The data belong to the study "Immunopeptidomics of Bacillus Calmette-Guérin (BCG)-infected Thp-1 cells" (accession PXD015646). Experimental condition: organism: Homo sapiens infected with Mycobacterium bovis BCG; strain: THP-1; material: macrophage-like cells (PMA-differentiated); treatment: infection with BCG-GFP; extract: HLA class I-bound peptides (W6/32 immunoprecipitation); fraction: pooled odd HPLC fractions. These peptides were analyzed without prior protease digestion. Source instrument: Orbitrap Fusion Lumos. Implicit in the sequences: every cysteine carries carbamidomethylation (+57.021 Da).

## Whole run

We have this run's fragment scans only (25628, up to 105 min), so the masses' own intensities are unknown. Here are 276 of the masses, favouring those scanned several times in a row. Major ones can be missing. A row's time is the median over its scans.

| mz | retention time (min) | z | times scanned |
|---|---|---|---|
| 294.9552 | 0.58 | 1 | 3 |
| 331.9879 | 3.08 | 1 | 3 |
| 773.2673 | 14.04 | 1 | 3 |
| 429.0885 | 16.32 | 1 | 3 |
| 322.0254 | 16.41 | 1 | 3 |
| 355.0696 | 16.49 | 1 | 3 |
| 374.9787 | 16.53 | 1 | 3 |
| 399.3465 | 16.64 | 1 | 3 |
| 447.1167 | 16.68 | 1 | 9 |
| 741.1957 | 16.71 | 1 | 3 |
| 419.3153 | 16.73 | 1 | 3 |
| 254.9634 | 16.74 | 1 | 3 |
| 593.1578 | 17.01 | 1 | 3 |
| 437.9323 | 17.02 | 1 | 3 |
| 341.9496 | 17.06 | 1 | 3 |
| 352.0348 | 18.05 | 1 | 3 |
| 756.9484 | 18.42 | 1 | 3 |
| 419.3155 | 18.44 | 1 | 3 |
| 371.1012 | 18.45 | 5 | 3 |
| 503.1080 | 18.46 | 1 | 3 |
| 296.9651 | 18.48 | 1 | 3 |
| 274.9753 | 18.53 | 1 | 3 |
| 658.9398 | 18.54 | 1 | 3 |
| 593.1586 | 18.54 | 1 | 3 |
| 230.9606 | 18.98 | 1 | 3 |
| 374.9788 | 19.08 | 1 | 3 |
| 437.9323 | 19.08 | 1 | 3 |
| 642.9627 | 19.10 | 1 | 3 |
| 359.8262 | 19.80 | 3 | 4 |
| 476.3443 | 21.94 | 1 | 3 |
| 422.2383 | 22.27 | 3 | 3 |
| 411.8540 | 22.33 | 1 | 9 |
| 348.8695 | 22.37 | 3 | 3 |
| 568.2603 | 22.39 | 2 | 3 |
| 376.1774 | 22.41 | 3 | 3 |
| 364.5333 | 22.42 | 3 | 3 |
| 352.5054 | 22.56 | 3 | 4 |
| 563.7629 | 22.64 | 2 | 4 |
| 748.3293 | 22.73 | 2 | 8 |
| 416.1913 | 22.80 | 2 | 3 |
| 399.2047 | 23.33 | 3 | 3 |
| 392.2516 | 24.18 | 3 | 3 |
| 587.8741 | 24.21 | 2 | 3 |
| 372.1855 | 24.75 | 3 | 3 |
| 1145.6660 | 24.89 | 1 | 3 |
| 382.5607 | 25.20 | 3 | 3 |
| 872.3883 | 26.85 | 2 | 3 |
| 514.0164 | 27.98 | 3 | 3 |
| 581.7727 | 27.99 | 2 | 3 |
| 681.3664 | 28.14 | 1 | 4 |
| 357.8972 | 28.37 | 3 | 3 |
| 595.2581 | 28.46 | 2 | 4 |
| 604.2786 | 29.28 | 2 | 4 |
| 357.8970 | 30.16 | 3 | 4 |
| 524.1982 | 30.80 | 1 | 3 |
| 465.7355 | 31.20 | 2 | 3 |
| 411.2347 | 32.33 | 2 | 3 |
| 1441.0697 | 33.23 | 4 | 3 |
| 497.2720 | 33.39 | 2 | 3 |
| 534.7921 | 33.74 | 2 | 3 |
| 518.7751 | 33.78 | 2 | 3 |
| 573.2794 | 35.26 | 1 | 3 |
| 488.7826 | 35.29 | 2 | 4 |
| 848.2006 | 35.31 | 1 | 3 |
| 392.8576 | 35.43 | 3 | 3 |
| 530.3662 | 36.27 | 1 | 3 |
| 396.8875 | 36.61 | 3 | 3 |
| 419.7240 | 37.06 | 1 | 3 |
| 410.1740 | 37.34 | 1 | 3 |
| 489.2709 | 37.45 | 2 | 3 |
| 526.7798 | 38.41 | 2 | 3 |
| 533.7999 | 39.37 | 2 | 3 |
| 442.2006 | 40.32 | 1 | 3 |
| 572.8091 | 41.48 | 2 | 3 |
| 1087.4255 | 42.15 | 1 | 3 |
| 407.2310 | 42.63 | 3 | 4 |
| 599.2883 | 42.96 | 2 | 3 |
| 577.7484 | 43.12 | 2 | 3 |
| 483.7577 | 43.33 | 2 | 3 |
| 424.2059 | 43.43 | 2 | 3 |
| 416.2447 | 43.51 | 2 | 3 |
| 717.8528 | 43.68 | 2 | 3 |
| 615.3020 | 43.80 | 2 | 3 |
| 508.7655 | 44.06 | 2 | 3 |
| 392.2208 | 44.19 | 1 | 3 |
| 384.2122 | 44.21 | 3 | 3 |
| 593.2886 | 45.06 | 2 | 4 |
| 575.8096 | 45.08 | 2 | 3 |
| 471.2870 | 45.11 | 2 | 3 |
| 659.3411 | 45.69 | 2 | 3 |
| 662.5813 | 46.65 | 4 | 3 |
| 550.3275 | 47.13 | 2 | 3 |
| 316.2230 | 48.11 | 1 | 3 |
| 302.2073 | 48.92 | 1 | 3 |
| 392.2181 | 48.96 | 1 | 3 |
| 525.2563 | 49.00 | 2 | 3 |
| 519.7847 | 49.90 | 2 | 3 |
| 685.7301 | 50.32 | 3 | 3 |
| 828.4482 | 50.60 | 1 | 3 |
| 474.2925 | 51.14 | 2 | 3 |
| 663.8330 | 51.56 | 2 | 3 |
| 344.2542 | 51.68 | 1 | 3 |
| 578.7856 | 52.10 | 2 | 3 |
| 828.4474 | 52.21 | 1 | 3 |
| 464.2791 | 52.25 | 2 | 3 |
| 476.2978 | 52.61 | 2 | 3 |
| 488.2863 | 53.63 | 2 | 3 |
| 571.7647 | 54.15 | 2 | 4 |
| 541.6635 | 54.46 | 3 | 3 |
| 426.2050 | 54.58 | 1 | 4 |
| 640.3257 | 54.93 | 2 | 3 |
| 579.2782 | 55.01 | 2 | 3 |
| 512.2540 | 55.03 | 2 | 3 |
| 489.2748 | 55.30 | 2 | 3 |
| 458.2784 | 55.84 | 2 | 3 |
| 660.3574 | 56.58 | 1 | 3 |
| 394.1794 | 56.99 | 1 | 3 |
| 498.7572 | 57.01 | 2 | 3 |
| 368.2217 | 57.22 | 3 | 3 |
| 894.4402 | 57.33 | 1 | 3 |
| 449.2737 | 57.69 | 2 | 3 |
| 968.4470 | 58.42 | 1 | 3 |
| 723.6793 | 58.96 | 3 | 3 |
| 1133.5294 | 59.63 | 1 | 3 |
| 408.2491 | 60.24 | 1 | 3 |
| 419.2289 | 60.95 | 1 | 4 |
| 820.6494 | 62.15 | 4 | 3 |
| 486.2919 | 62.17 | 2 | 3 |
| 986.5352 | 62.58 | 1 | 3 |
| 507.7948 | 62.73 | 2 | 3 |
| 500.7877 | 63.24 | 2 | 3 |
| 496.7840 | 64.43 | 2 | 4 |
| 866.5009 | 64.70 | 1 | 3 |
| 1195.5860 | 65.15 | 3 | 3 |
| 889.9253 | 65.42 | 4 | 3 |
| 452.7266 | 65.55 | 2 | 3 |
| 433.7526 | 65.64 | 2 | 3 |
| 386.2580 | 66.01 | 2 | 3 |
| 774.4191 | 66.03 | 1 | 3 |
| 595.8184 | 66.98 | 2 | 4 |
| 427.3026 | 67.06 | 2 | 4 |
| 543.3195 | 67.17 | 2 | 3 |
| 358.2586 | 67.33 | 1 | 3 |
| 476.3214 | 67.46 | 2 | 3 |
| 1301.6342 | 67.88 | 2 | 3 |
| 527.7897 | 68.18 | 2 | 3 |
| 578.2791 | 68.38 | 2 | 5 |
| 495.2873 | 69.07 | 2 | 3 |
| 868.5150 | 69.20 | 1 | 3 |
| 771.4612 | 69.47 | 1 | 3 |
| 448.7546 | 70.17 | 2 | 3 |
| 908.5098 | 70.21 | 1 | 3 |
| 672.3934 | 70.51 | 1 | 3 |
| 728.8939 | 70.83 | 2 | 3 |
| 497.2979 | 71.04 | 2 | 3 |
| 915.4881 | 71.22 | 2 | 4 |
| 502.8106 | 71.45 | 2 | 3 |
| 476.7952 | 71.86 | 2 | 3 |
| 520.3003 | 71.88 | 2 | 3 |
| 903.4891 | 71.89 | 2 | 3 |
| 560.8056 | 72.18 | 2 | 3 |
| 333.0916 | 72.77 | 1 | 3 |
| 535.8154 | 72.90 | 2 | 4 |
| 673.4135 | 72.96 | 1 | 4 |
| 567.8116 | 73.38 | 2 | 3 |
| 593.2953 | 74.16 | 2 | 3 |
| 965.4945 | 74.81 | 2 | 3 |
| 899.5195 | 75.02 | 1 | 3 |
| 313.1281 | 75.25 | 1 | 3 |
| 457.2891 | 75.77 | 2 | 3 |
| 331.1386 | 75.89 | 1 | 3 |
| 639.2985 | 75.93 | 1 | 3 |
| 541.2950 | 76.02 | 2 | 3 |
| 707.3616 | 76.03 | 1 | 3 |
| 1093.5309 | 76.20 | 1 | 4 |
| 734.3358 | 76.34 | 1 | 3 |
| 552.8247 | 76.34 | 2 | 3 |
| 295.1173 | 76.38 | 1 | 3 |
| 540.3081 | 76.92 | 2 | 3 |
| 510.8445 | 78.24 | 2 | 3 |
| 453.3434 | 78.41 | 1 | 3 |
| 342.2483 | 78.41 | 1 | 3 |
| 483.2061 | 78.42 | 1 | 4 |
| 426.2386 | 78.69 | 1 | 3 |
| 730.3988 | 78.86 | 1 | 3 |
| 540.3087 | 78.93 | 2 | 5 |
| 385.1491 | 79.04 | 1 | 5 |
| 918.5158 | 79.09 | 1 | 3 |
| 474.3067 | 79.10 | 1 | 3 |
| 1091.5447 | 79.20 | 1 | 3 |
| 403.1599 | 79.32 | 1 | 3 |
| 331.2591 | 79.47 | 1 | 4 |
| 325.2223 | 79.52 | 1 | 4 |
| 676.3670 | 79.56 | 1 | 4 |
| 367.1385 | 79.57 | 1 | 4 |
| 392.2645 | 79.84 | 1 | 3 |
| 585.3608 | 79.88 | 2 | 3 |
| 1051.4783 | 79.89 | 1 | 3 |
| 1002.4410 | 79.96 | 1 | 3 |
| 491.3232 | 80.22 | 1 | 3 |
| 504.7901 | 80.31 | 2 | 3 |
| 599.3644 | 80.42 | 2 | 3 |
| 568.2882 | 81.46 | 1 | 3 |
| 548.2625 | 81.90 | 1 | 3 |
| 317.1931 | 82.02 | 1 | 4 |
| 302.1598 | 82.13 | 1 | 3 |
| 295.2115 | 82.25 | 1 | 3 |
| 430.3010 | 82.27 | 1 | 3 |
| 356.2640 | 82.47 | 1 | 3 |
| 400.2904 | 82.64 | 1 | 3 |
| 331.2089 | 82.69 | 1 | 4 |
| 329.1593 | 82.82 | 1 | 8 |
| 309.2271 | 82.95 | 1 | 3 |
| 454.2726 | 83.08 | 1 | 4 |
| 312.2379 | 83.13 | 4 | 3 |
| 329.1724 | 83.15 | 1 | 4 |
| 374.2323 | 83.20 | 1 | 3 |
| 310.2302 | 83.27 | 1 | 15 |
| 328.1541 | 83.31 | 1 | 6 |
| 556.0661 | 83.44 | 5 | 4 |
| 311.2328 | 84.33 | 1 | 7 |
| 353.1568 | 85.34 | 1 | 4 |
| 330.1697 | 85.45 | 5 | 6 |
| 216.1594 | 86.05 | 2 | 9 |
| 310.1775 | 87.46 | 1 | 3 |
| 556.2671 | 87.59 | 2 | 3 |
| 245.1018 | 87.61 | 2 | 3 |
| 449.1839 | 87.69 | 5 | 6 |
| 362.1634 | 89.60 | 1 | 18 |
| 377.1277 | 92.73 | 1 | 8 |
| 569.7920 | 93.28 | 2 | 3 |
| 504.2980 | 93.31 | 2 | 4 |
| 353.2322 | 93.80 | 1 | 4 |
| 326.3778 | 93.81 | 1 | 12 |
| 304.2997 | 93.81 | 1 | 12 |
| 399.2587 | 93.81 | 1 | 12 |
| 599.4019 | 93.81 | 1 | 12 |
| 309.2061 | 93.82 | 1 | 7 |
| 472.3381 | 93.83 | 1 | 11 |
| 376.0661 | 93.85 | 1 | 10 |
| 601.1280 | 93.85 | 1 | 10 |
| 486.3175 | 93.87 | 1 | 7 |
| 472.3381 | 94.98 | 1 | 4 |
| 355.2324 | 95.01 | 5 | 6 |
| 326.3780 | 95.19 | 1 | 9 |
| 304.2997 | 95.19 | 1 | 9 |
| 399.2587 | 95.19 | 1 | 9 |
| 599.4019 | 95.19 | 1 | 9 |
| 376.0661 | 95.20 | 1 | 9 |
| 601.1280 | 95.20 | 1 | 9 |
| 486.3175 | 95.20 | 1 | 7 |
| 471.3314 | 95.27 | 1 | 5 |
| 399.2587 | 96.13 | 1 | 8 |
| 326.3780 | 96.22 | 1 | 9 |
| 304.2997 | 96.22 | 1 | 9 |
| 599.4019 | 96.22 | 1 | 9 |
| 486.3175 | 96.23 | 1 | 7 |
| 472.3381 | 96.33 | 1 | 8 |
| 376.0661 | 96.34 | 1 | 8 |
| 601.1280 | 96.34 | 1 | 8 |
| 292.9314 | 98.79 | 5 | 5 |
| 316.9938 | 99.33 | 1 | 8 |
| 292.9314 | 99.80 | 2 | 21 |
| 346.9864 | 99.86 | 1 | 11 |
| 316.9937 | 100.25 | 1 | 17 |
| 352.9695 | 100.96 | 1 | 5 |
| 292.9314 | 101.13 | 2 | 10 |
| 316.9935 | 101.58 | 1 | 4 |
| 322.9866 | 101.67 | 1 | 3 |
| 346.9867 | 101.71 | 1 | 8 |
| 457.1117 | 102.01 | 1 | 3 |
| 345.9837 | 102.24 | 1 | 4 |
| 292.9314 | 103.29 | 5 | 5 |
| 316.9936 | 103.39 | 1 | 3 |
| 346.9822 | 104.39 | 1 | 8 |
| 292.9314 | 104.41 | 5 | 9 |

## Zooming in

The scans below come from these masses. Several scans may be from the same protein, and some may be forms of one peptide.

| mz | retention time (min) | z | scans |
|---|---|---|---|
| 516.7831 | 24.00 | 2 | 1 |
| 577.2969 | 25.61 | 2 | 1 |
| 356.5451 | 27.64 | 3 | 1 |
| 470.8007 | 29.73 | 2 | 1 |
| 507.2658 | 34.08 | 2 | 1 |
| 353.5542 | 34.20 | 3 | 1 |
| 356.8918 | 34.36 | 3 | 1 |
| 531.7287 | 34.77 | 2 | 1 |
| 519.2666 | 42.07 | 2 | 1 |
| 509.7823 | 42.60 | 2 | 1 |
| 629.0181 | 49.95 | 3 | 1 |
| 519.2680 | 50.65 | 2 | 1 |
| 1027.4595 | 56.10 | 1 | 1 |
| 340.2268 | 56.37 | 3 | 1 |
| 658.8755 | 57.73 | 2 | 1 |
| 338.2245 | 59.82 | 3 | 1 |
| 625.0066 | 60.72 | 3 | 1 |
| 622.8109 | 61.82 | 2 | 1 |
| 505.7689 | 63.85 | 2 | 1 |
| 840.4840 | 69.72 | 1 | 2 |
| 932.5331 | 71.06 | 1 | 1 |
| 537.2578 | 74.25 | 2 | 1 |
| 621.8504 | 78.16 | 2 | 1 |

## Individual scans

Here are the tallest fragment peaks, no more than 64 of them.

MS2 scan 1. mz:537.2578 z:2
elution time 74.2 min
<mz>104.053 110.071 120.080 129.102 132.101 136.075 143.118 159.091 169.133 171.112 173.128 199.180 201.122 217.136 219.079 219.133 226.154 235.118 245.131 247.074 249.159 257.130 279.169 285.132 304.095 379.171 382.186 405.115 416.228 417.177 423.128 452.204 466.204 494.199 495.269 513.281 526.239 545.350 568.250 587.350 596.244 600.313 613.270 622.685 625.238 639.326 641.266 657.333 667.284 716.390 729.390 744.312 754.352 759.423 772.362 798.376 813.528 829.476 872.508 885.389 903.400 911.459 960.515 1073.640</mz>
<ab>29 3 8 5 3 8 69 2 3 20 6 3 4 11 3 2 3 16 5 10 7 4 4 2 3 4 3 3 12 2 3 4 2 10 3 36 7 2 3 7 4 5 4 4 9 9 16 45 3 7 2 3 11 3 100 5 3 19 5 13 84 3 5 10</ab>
Best candidate: GLMDGSPHFL
ID confidence: 0.99
From: Intermembrane lipid transfer protein VPS13B (VPS13B, Q7Z7G8, Homo sapiens)
Ion assignments: imm. M 104.053; imm. H 110.071; imm. F 120.080; y1 132.101; a2 143.118; b2 171.112; internal-LM-CO 217.136; internal-MD-CO 219.079; internal-PH 235.118; internal-LM 245.131; internal-MD 247.074; y2 279.169; internal-HF 285.132; internal-MDG 304.095; internal-GSPH 379.171; internal-PHF 382.186; y3 416.228; b4 417.177; y8 2+ 452.204; y4-H2O 495.269; y4 513.281; y5 600.313; y6-H2O 639.326; y6 657.333; y7-H2O 754.352; y7 772.362; y8-H2O 885.389; y8 903.400

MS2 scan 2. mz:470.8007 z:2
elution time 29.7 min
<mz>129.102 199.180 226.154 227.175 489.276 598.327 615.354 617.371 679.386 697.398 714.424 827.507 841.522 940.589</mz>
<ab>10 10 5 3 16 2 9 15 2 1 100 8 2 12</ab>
Best candidate: ILPKGSARV
ID confidence: 0.95
From: E1A-binding protein p400 (EP400, Q96L91, Homo sapiens)
Ion assignments: a2 199.180; internal-PK 226.154; b2 227.175; y5 489.276; y6 617.371; y7-NH3 697.398; y7 714.424; y8 827.507; prec 940.589

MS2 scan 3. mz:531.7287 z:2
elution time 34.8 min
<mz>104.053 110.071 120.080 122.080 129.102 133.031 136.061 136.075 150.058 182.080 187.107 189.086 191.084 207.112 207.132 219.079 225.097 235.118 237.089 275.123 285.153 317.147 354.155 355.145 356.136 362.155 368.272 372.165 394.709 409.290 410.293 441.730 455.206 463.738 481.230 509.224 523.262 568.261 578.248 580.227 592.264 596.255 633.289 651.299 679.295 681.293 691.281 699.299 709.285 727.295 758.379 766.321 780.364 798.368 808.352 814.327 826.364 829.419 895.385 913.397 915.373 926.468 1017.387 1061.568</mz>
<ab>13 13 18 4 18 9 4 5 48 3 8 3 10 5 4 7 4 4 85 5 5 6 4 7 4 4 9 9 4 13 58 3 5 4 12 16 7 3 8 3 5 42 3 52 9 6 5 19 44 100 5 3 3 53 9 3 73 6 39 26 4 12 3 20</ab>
Best candidate: FSHHSMVSM
ID confidence: 0.99
From: Ubiquitin-associated protein 2-like (UBAP2L, Q14157, Homo sapiens)
Ion assignments: imm. M 104.053; imm. H 110.071; imm. F 120.080; y1 150.058; internal-VS 187.107; a2 207.112; y2-H2O 219.079; internal-SH 225.097; y2 237.089; internal-HH 275.123; b3-H2O 354.155; b6-H2O 2+ 355.145; internal-HSM 356.136; internal-SHH 362.155; b3 372.165; internal-HSMV 455.206; a4 481.230; b4 509.224; a5 568.261; b5-H2O 578.248; b5 596.255; y6 691.281; a6 699.299; b6-H2O 709.285; b6 727.295; a7 798.368; b7-H2O 808.352; b7 826.364; b8-H2O 895.385; b8 913.397; y8 915.373

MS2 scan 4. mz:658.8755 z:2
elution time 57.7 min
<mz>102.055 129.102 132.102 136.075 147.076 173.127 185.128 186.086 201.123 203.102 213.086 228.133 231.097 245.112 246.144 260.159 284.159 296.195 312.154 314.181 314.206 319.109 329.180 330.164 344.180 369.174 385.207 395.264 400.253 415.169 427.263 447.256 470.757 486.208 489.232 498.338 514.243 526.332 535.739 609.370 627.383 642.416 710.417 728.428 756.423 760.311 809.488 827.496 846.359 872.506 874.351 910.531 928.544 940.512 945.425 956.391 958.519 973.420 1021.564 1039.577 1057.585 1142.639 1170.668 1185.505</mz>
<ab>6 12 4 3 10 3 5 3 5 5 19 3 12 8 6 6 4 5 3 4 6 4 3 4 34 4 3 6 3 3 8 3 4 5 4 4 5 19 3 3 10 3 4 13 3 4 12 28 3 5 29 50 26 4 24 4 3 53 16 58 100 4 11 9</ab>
Best candidate: GQKLVTTVTEIAG
ID confidence: 0.99
From: Adenylyl cyclase-associated protein 1 (CAP1, Q01518, Homo sapiens)
Ion assignments: imm. E 102.055; y2 147.076; internal-VT-CO 173.127; internal-IA 185.128; b2 186.086; internal-VT 201.123; internal-TT 203.102; internal-TE-H2O 213.086; internal-TE 231.097; y3 260.159; internal-LVT-H2O 296.195; internal-VTE-H2O 312.154; b3 314.181; internal-LVT 314.206; internal-VTE 330.164; internal-TEI 344.180; b4 427.263; a5 498.338; b5 526.332; b6-H2O 609.370; b6 627.383; b7-H2O 710.417; b7 728.428; b8-H2O 809.488; b8 827.496; b9-H2O 910.531; b9 928.544; b10-H2O 1039.577; b10 1057.585; b11 1170.668

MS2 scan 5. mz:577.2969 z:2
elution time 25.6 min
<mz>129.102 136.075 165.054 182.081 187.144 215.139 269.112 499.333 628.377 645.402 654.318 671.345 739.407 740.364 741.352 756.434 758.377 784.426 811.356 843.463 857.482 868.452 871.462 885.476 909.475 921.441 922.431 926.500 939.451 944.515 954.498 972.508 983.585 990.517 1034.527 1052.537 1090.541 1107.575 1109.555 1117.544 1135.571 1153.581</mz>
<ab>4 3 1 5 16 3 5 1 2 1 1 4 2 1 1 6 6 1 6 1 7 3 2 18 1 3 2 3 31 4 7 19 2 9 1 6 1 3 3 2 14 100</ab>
Best candidate: TLKREQESY
ID confidence: 0.99
From: Golgin subfamily A member 5 (GOLGA5, Q8TBA6, Homo sapiens)
Ion assignments: imm. Y 136.075; y1 182.081; a2 187.144; b2 215.139; y2 269.112; b4 499.333; b5 628.377; b6-NH3 739.407; b6 756.434; y6 811.356; a7 857.482; b7-NH3 868.452; b7 885.476; y7-H2O 921.441; y7-NH3 922.431; y7 939.451; a8 944.515; b8-H2O 954.498; b8 972.508; y8-H2O 1034.527; y8 1052.537; prec 1153.581

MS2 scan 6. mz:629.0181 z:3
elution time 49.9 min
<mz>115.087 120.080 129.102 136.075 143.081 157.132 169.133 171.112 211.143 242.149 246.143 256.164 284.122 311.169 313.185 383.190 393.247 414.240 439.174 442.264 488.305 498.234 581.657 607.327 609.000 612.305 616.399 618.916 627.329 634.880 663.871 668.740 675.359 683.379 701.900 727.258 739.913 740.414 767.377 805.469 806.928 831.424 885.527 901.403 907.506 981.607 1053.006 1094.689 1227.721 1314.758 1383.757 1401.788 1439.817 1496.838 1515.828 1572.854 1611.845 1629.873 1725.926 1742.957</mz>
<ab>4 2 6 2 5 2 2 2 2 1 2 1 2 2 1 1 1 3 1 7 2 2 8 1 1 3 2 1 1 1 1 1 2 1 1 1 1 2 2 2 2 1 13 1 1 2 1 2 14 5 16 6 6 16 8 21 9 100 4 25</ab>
Best candidate: AALGGNSSPSAKDIKKILD
ID confidence: 0.98
From: Large ribosomal subunit protein P2 (RPLP2, P05387, Homo sapiens)
Ion assignments: a2 115.087; b2 143.081; internal-LG 171.112; internal-ALG 242.149; b3 256.164; b4 313.185; y4 488.305; y17 3+ 581.657; y5 616.399; y16-NH3 2+ 806.928; y18 2+ 907.506; y11 1227.721; y12 1314.758; y13 1401.788; y14 1515.828; y15 1572.854; y16 1629.873; y17-NH3 1725.926; y17 1742.957

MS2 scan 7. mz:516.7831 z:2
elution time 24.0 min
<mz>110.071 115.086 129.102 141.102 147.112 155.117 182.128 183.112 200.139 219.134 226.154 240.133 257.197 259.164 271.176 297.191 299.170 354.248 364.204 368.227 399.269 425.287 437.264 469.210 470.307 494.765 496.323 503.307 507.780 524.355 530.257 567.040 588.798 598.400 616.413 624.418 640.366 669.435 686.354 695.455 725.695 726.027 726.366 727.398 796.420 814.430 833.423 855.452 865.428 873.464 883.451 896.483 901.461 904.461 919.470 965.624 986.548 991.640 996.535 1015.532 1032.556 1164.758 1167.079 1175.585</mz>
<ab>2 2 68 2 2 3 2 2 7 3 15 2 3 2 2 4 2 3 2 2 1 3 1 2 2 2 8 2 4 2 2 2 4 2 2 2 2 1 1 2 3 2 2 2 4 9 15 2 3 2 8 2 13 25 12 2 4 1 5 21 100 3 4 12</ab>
Best candidate: KAFRHSSSL
ID confidence: 0.99
From: Zinc finger protein 90 homolog (ZFP90, Q8TF47, Homo sapiens) (or a close relative)
Ion assignments: imm. H 110.071; b2-H2O 182.128; b2-NH3 183.112; b2 200.139; y2 219.134; b6 2+ 364.204; b4 503.307; prec-H2O 2+ 507.780; y5 530.257; b5 640.366; y6 686.354; b6 727.398; b7-H2O 796.420; b7 814.430; y7 833.423; a8 873.464; b8-H2O 883.451; b8 901.461; y8 904.461; prec 1032.556

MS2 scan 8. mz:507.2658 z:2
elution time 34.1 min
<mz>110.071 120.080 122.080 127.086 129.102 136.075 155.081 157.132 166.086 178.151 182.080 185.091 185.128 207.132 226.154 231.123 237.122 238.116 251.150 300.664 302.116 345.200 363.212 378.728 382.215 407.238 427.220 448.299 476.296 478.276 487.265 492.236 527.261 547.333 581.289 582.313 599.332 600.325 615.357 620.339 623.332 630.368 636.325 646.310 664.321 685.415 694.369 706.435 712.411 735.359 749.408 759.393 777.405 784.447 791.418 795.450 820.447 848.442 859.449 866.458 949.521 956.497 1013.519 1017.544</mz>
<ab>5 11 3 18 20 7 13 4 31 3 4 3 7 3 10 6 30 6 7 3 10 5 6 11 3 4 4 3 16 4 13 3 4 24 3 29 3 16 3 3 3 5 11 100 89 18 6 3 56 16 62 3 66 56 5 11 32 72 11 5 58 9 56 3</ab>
Best candidate: GPM(+15.99)PKHIAF
ID confidence: 0.99
From: Dehydrodolichyl diphosphate synthase complex subunit DHDDS (DHDDS, Q86SQ9, Homo sapiens)
Ion assignments: imm. H 110.071; imm. F 120.080; a2 127.086; b2 155.081; internal-IA-CO 157.132; y1 166.086; internal-IA 185.128; internal-PK 226.154; y2 237.122; b3-CH4SO 238.116; internal-HI 251.150; b3 302.116; internal-PKH 363.212; internal-PKHI 476.296; y4 487.265; b5 527.261; internal-PKHIA 547.333; b6-CH4SO 600.325; y5 615.357; a6 636.325; b6-H2O 646.310; b6 664.321; y6 712.411; a7 749.408; b7-H2O 759.393; b7 777.405; b8-CH4SO 784.447; y7-CH4SO 795.450; a8 820.447; b8 848.442; y7 859.449; y8 956.497; prec 1013.519

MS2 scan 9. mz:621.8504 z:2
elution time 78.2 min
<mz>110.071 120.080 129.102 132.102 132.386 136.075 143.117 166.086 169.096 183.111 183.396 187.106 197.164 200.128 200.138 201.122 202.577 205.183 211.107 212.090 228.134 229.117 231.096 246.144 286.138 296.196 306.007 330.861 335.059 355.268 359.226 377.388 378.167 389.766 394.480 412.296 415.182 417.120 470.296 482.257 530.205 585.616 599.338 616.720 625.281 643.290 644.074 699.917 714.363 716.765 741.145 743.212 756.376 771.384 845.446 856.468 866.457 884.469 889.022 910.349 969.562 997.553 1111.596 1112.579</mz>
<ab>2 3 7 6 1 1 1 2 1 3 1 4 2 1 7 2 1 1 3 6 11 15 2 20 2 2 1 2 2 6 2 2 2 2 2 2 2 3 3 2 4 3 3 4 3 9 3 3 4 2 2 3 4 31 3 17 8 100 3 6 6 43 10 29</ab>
Best candidate: KIIDEDGLLNL
ID confidence: 0.99
From: Replication factor C subunit 1 (RFC1, P35251, Homo sapiens)
Ion assignments: y1 132.102; y2-H2O 228.134; y2-NH3 229.117; y2 246.144; internal-DGL 286.138; b3 355.268; y3 359.226; internal-EDGL 415.182; internal-DEDG 417.120; b4 470.296; b5 599.338; b6 714.363; y7-NH3 756.376; b7 771.384; b8-H2O 866.457; b8 884.469; a9 969.562; b9 997.553; b10 1111.596

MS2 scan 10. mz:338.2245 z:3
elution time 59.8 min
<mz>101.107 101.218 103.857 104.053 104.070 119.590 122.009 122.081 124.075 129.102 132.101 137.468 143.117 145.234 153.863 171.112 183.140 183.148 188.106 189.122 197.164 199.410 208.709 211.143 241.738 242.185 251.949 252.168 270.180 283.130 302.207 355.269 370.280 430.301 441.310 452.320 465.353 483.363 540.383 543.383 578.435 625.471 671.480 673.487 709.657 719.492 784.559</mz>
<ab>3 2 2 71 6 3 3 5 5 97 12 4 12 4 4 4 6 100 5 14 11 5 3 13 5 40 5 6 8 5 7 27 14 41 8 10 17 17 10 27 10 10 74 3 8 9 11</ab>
Best candidate: MPIKLKIGL
ID confidence: 0.99
From: Protein strawberry notch homolog 1 (SBNO1, A3KN83, Homo sapiens)
Ion assignments: imm. K 101.107; imm. M 104.053; y1 132.101; y2-H2O 171.112; y2 189.122; y3 302.207; internal-IKL 355.269; internal-KLK 370.280; y4 430.301; y8 2+ 441.310; internal-PIKL 452.320; internal-IKLK 483.363; y5 543.383; y6 671.480; y7 784.559

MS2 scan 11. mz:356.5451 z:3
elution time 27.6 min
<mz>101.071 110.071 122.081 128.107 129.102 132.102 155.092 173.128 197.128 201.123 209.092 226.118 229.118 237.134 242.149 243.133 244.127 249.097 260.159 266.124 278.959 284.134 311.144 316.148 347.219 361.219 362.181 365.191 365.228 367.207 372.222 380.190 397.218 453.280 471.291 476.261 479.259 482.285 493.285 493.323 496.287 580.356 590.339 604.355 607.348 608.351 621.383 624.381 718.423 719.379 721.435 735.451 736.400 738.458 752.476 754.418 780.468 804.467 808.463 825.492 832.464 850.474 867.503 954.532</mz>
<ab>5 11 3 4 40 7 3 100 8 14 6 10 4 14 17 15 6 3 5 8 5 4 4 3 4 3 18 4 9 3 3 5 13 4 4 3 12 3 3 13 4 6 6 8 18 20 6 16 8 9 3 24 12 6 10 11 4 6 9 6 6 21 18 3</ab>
Best candidate: SLDKKVHQL
ID confidence: 0.99
From: Protein furry homolog-like (FRYL, O94915, Homo sapiens)
Ion assignments: imm. Q 101.071; imm. H 110.071; y1 132.102; a2 173.128; b2 201.123; internal-LD 229.118; internal-VH 237.134; y2-H2O 242.149; y2-NH3 243.133; internal-DK 244.127; y2 260.159; internal-HQ 266.124; b3 316.148; internal-VHQ 365.191; internal-KVH 365.228; internal-DKK 372.222; y3-NH3 380.190; y3 397.218; internal-DKKV 471.291; y4-NH3 479.259; y8-NH3 2+ 482.285; internal-KVHQ 493.285; internal-KKVH 493.323; y4 496.287; y5-NH3 607.348; y5 624.381; y6-NH3 735.451; y6 752.476; a7 780.468; b7 808.463; y7-NH3 850.474; y7 867.503

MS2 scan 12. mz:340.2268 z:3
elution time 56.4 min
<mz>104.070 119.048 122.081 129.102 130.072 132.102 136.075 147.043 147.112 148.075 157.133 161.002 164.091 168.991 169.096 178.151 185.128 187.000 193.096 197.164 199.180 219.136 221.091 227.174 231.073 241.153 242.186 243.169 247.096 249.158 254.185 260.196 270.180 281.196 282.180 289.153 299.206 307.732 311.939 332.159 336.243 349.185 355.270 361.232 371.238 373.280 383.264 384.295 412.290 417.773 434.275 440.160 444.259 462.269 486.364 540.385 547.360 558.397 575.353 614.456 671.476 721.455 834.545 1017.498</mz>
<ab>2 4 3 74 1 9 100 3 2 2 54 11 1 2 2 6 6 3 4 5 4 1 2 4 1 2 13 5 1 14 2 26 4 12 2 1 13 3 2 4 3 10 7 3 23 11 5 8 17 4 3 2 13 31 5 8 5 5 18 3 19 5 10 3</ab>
Best candidate: ALYGKLLKL
ID confidence: 0.99
From: Intermembrane lipid transfer protein VPS13B (VPS13B, Q7Z7G8, Homo sapiens)
Ion assignments: y1 132.102; imm. Y 136.075; a2 157.133; b2 185.128; internal-YG-CO 193.096; internal-LL-CO 199.180; internal-YG 221.091; internal-LL 227.174; y2-H2O 242.186; y2-NH3 243.169; y2 260.196; internal-GKL 299.206; y5 2+ 307.732; y6 2+ 336.243; internal-YGK 349.185; y3-H2O 355.270; b7-H2O 2+ 371.238; y3 373.280; internal-GKLL 412.290; y7 2+ 417.773; internal-LYGK 462.269; y4 486.364; y5 614.456; y6 671.476; y7 834.545

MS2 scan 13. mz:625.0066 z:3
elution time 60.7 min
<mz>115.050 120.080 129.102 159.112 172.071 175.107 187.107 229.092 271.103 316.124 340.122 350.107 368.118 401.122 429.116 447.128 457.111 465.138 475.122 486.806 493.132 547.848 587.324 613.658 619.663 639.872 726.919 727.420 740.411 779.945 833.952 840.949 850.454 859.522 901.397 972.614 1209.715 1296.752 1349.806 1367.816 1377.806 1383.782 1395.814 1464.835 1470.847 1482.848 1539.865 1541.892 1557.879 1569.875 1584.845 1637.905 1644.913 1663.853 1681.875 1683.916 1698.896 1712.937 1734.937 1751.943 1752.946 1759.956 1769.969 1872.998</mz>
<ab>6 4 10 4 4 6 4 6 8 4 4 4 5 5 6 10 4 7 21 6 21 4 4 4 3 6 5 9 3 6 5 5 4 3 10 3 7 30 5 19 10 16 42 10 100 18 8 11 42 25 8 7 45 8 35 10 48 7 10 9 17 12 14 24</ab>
Best candidate: GGNSSPSAKDIKKILDSVG
ID confidence: 0.90
From: Large ribosomal subunit protein P2 (RPLP2, P05387, Homo sapiens)
Ion assignments: b2 115.050; internal-SV-CO 159.112; internal-GN 172.071; y2 175.107; internal-SV 187.107; b3 229.092; b4 316.124; y9 2+ 486.806; y14-H2O 2+ 726.919; y14-NH3 2+ 727.420; b15-NH3 2+ 740.411; b17-H2O 2+ 840.949; y8 859.522; b10 901.397; y9 972.614; y14 1470.847; y15-H2O 1539.865; y15 1557.879; y16 1644.913; b17-NH3 1681.875; b17 1698.896; prec 1872.998

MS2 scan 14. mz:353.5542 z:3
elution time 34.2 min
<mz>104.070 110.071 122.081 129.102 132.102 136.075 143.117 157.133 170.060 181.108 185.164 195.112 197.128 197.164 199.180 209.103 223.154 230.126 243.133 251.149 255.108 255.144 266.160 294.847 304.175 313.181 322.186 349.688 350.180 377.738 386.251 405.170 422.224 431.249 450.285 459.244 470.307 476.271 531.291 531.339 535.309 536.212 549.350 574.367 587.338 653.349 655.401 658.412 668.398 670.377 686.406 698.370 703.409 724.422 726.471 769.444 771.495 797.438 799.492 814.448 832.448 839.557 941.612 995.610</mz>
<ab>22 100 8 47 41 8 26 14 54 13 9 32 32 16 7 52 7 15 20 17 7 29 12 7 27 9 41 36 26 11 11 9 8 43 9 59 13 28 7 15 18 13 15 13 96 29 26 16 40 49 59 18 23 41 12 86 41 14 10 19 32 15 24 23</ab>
Best candidate: HAIHKVLQL
ID confidence: 0.99
From: DNA replication licensing factor MCM5 (MCM5, P33992, Homo sapiens)
Ion assignments: imm. H 110.071; y1 132.102; a2 181.108; b2 209.103; b4 2+ 230.126; y2-NH3 243.133; b3-H2O 304.175; b3 322.186; a4 431.249; b4 459.244; b5 587.338; a6 658.412; b6-H2O 668.398; b6 686.406; a7 771.495; b7 799.492

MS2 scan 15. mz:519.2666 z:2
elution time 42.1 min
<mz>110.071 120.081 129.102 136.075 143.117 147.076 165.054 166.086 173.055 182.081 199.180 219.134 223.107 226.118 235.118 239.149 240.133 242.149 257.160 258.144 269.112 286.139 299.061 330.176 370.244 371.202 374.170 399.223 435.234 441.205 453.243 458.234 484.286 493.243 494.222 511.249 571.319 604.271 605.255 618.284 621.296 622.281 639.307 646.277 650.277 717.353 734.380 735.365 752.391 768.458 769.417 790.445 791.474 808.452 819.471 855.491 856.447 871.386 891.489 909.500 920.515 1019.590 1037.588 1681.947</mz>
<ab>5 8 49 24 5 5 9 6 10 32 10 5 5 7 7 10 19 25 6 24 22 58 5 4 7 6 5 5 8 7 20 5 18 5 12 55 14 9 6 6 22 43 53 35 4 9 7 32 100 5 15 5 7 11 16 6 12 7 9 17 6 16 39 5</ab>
Best candidate: DGIIQKNSY
ID confidence: 0.99
From: Cyclic AMP-dependent transcription factor ATF-6 alpha (ATF6, P18850, Homo sapiens)
Ion assignments: imm. Y 136.075; b2 173.055; y1 182.081; internal-IQ 242.149; internal-QK 257.160; a3 258.144; y2 269.112; b3 286.139; internal-KNS 330.176; internal-IQK 370.244; internal-QKN 371.202; b4 399.223; y8-NH3 2+ 453.243; internal-QKNS 458.234; internal-IQKN 484.286; y4-H2O 493.243; y4-NH3 494.222; y4 511.249; y5-H2O 621.296; y5-NH3 622.281; y5 639.307; y6-H2O 734.380; y6-NH3 735.365; y6 752.391; b7 769.417; b8 856.447

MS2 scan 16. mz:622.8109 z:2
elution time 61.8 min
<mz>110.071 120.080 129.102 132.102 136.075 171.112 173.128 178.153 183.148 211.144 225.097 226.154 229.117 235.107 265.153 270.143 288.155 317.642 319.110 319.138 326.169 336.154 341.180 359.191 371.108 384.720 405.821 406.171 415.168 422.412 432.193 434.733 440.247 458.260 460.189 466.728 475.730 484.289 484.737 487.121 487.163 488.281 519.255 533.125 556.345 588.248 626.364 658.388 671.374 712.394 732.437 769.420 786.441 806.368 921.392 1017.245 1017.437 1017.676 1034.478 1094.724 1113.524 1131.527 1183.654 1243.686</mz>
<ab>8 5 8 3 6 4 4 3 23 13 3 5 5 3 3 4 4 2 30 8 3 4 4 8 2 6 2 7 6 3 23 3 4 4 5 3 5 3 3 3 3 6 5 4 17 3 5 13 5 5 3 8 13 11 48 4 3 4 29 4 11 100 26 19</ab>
Best candidate: IPIDGTELSHY
ID confidence: 0.99
From: Activating molecule in BECN1-regulated autophagy protein 1 (AMBRA1, Q9C0C7, Homo sapiens)
Ion assignments: imm. H 110.071; imm. Y 136.075; a2 183.148; b2 211.144; internal-SH 225.097; internal-ID 229.117; y2 319.138; internal-PID 326.169; y3 406.171; y4 519.255; y7 806.368; y8 921.392; y9 1034.478; y10-H2O 1113.524; y10 1131.527

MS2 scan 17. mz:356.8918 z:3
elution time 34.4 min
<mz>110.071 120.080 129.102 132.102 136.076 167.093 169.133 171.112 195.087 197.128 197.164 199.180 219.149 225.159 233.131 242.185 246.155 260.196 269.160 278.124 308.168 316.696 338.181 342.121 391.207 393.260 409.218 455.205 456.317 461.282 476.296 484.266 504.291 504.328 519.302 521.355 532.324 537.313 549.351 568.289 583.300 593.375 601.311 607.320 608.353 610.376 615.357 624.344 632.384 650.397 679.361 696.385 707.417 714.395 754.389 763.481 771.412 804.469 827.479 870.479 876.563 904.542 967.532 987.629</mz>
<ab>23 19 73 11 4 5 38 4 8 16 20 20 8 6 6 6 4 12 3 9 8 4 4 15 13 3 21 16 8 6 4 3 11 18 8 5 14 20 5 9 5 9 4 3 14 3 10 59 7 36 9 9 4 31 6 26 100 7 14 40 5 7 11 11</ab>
Best candidate: KIIGHM(+15.99)LKL
ID confidence: 0.99
From: Platelet-activating factor acetylhydrolase (PLA2G7, Q13093, Homo sapiens)
Ion assignments: imm. H 110.071; y1 132.102; b3-H2O 2+ 169.133; b2-NH3 225.159; b2 242.185; y2 260.196; y4-CH4SO 456.317; a5 521.355; b5-NH3 532.324; b5 549.351; y5-CH4SO 593.375; b6-CH4SO 632.384; y6-CH4SO 650.397; b6-NH3 679.361; b6 696.385; y6 714.395; y7-CH4SO 763.481; y7 827.479; y8-CH4SO 876.563
Likely also present: TPVFSKARY (3+), giving y2 338.181; y3 409.218; y4 537.313; y5 624.344; y6 771.412; y7 870.479; y8 967.532

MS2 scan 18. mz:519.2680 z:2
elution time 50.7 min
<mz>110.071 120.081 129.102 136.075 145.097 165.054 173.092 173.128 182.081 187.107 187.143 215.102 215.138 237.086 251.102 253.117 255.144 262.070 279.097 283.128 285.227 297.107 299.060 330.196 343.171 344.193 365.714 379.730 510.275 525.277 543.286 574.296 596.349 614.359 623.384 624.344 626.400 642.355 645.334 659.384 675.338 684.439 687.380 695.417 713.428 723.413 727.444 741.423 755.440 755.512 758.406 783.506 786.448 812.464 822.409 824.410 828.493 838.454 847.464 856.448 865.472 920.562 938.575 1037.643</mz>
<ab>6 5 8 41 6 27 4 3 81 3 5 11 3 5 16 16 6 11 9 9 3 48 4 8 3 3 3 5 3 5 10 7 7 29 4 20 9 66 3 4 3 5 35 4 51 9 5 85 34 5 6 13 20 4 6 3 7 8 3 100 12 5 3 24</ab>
Best candidate: EGRISVVDY
ID confidence: 0.99
From: Protein phosphatase 1 regulatory subunit 15B (PPP1R15B, Q5SWA1, Homo sapiens)
Ion assignments: imm. Y 136.075; y1 182.081; internal-SV 187.107; internal-VD 215.102; y2-H2O 279.097; y2 297.107; b3 343.171; b5-H2O 525.277; b5 543.286; a6 614.359; b6-H2O 624.344; b6 642.355; a7 713.428; b7-H2O 723.413; b7 741.423; b8 856.448

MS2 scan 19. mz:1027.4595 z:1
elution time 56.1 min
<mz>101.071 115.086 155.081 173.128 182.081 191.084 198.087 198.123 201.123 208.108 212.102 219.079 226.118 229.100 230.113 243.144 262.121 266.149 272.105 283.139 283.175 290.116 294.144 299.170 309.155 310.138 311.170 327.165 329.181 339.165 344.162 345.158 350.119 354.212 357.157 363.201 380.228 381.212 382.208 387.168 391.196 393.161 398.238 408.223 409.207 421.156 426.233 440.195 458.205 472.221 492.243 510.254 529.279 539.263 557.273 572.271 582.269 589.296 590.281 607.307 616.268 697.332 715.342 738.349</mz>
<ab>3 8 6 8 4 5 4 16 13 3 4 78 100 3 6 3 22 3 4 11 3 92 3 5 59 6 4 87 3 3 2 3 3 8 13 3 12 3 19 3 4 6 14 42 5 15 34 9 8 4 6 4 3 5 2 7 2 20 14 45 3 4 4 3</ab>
Best candidate: M(+15.99)AAMPQTVY
ID confidence: 0.98
From: Stromal membrane-associated protein 2 (SMAP2, Q8WU79, Homo sapiens)
Ion assignments: imm. Q 101.071; b2-CH4SO 155.081; y1 182.081; a2 191.084; b2 219.079; b3-CH4SO 226.118; a3 262.121; b3 290.116; internal-PQT-H2O 309.155; internal-QTV-H2O 311.170; internal-PQT 327.165; internal-QTV 329.181; b4-CH4SO 357.157; a4 393.161; b4 421.156; internal-PQTV 426.233; internal-MPQT 458.205; y4-H2O 492.243; y4 510.254; b6-CH4SO 582.269; y5-H2O 589.296; y5-NH3 590.281; y5 607.307; y6 738.349

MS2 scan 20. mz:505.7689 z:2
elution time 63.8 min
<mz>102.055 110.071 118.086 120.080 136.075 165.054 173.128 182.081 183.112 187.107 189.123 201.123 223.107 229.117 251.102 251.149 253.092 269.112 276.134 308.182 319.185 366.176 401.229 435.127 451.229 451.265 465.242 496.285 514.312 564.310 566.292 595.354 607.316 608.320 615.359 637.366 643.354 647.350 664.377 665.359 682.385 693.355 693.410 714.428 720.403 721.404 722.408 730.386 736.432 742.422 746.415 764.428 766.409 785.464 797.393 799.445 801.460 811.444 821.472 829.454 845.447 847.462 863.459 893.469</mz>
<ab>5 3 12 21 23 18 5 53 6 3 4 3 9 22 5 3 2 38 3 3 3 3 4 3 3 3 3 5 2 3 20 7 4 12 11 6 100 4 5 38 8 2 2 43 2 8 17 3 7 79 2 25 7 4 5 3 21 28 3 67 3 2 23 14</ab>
Best candidate: FPRLEVSY
ID confidence: 0.99
From: Protein phosphatase 1 regulatory subunit 15B (PPP1R15B, Q5SWA1, Homo sapiens)
Ion assignments: imm. E 102.055; imm. F 120.080; imm. Y 136.075; y1 182.081; internal-VS 187.107; internal-EV-CO 201.123; internal-EV 229.117; y2-H2O 251.102; y2 269.112; b3 401.229; internal-PRLE 496.285; b4 514.312; internal-PRLEV 595.354; a5 615.359; b5 643.354; internal-PRLEVS 682.385; a6 714.428; b6 742.422; y6 766.409; a7 801.460; b7-H2O 811.444; b7 829.454; y7-H2O 845.447; y7 863.459

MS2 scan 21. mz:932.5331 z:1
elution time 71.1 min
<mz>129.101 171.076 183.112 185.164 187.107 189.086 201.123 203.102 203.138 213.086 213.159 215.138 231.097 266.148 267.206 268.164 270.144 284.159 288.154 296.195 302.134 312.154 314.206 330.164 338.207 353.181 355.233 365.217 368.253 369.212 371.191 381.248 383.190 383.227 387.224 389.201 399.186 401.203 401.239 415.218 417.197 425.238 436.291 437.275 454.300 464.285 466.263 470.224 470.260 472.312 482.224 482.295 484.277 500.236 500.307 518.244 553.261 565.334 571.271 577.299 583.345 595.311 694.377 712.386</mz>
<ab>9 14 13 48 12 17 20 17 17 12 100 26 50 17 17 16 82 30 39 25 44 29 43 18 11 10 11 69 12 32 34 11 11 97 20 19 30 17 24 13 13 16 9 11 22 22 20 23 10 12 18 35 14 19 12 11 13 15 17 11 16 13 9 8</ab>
Best candidate: VLTSVTEAL
ID confidence: 0.99
From: C-myc promoter-binding protein (DENND4A, Q7Z401, Homo sapiens)
Ion assignments: a2 185.164; y2 203.138; b2 213.159; internal-TSV-H2O 270.144; internal-TSV 288.154; internal-TEA 302.134; internal-VTE-H2O 312.154; b3 314.206; internal-VTE 330.164; b4-H2O 383.227; internal-TSVT 389.201; internal-VTEA 401.203; b4 401.239; y4-H2O 415.218; internal-SVTE 417.197; a5 472.312; b5-H2O 482.295; b5 500.307; b6-H2O 583.345; b7-H2O 712.386

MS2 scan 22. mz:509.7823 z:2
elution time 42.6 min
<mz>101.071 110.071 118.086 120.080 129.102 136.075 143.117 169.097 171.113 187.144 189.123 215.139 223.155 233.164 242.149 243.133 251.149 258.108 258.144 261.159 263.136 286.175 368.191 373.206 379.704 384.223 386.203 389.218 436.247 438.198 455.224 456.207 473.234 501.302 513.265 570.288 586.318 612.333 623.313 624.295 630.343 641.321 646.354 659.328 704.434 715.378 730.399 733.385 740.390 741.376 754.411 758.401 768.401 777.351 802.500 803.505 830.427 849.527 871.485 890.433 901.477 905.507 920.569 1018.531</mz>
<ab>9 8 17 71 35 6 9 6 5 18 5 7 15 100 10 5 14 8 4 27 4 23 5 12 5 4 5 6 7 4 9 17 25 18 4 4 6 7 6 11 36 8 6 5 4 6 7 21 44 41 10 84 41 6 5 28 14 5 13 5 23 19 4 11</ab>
Best candidate: FLQEKSPAV
ID confidence: 0.99
From: Ubiquitin-associated protein 2-like (UBAP2L, Q14157, Homo sapiens)
Ion assignments: imm. Q 101.071; y1 118.086; imm. F 120.080; internal-PA 169.097; y2-H2O 171.113; y2 189.123; a2 233.164; y5-H2O 2+ 242.149; internal-QE 258.108; internal-EK 258.144; b2 261.159; y3 286.175; internal-QEK-H2O 368.191; y4 373.206; y7 2+ 379.704; internal-KSPA 384.223; internal-QEK 386.203; b3 389.218; y8 2+ 436.247; internal-QEKS 473.234; y5 501.302; y6-H2O 612.333; y6 630.343; b5 646.354; b6-H2O 715.378; b6 733.385; y7-H2O 740.390; y7-NH3 741.376; y7 758.401; y8 871.485; b8 901.477

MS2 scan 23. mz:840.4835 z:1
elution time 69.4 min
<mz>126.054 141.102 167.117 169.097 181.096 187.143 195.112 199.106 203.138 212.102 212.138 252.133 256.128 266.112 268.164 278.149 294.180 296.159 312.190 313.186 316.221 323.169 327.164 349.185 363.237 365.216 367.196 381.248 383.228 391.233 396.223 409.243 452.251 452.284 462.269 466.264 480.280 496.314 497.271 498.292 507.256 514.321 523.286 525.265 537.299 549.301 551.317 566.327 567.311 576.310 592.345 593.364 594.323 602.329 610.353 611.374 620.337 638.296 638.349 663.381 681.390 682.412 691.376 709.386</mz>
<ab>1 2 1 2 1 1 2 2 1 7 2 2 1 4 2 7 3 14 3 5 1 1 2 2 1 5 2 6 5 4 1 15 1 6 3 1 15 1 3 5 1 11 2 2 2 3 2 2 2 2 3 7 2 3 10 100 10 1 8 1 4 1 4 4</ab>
Best candidate: GTAPPTLAL
ID confidence: 0.99
From: Protein lyl-1 (LYL1, P12980, Homo sapiens)
Ion assignments: internal-AP-CO 141.102; internal-PP-CO 167.117; internal-AP 169.097; internal-PT-H2O 181.096; internal-PP 195.112; internal-PT 199.106; y2 203.138; internal-PPT-H2O 278.149; internal-PTL-H2O 294.180; internal-PPT 296.159; internal-PTL 312.190; y3 316.221; b4 327.164; internal-TAPP 367.196; internal-PTLA 383.228; internal-PPTL 409.243; internal-PPTLA 480.280; y5-H2O 496.314; a6 497.271; b6-H2O 507.256; y5 514.321; b6 525.265; y6-H2O 593.364; a7 610.353; y6 611.374; b7-H2O 620.337; b7 638.349; a8 681.390; y7 682.412; b8-H2O 691.376; b8 709.386

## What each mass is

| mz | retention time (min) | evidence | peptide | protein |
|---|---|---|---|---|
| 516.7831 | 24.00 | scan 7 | KAFRHSSSL | ZFP90 (or a close relative) |
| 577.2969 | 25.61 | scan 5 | TLKREQESY | GOLGA5 |
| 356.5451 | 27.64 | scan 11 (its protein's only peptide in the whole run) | SLDKKVHQL | FRYL (rests on one peptide) |
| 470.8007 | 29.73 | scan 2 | ILPKGSARV | EP400 |
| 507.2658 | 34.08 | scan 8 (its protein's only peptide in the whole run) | GPM(+15.99)PKHIAF | DHDDS (rests on one peptide) |
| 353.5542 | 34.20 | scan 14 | HAIHKVLQL | MCM5 |
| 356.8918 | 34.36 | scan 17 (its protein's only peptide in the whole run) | KIIGHM(+15.99)LKL | PLA2G7 (rests on one peptide) |
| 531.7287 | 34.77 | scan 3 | FSHHSMVSM | UBAP2L |
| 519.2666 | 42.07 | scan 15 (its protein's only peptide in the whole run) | DGIIQKNSY | ATF6 (rests on one peptide) |
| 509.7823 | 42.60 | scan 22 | FLQEKSPAV | UBAP2L |
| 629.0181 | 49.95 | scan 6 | AALGGNSSPSAKDIKKILD | RPLP2 |
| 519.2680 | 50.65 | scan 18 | EGRISVVDY | PPP1R15B |
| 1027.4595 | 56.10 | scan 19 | M(+15.99)AAMPQTVY | SMAP2 |
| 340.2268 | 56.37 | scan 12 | ALYGKLLKL | VPS13B |
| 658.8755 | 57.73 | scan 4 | GQKLVTTVTEIAG | CAP1 |
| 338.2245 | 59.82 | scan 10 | MPIKLKIGL | SBNO1 |
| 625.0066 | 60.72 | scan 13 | GGNSSPSAKDIKKILDSVG | RPLP2 |
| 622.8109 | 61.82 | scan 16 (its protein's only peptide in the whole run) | IPIDGTELSHY | AMBRA1 (rests on one peptide) |
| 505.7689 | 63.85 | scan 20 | FPRLEVSY | PPP1R15B |
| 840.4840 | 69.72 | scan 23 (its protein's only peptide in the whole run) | GTAPPTLAL | LYL1 (rests on one peptide) |
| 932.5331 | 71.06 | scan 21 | VLTSVTEAL | DENND4A |
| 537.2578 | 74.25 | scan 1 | GLMDGSPHFL | VPS13B |
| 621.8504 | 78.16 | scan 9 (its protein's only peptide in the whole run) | KIIDEDGLLNL | RFC1 (rests on one peptide) |

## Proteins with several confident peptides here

- Scans 1 and 12: 2 peptides of Intermembrane lipid transfer protein VPS13B (VPS13B, Q7Z7G8, Homo sapiens). These scans cover residues 766-774 and 1480-1489 of its 4022 residues.
- Scans 3 and 22: 2 peptides of Ubiquitin-associated protein 2-like (UBAP2L, Q14157, Homo sapiens). These scans cover residues 333-341 and 434-442 of its 1087 residues.
- Scans 6 and 13: 2 peptides of Large ribosomal subunit protein P2 (RPLP2, P05387, Homo sapiens). These scans cover residues 10-31 of its 115 residues.
- Scans 18 and 20: 2 peptides of Protein phosphatase 1 regulatory subunit 15B (PPP1R15B, Q5SWA1, Homo sapiens). These scans cover residues 231-238 and 398-406 of its 713 residues.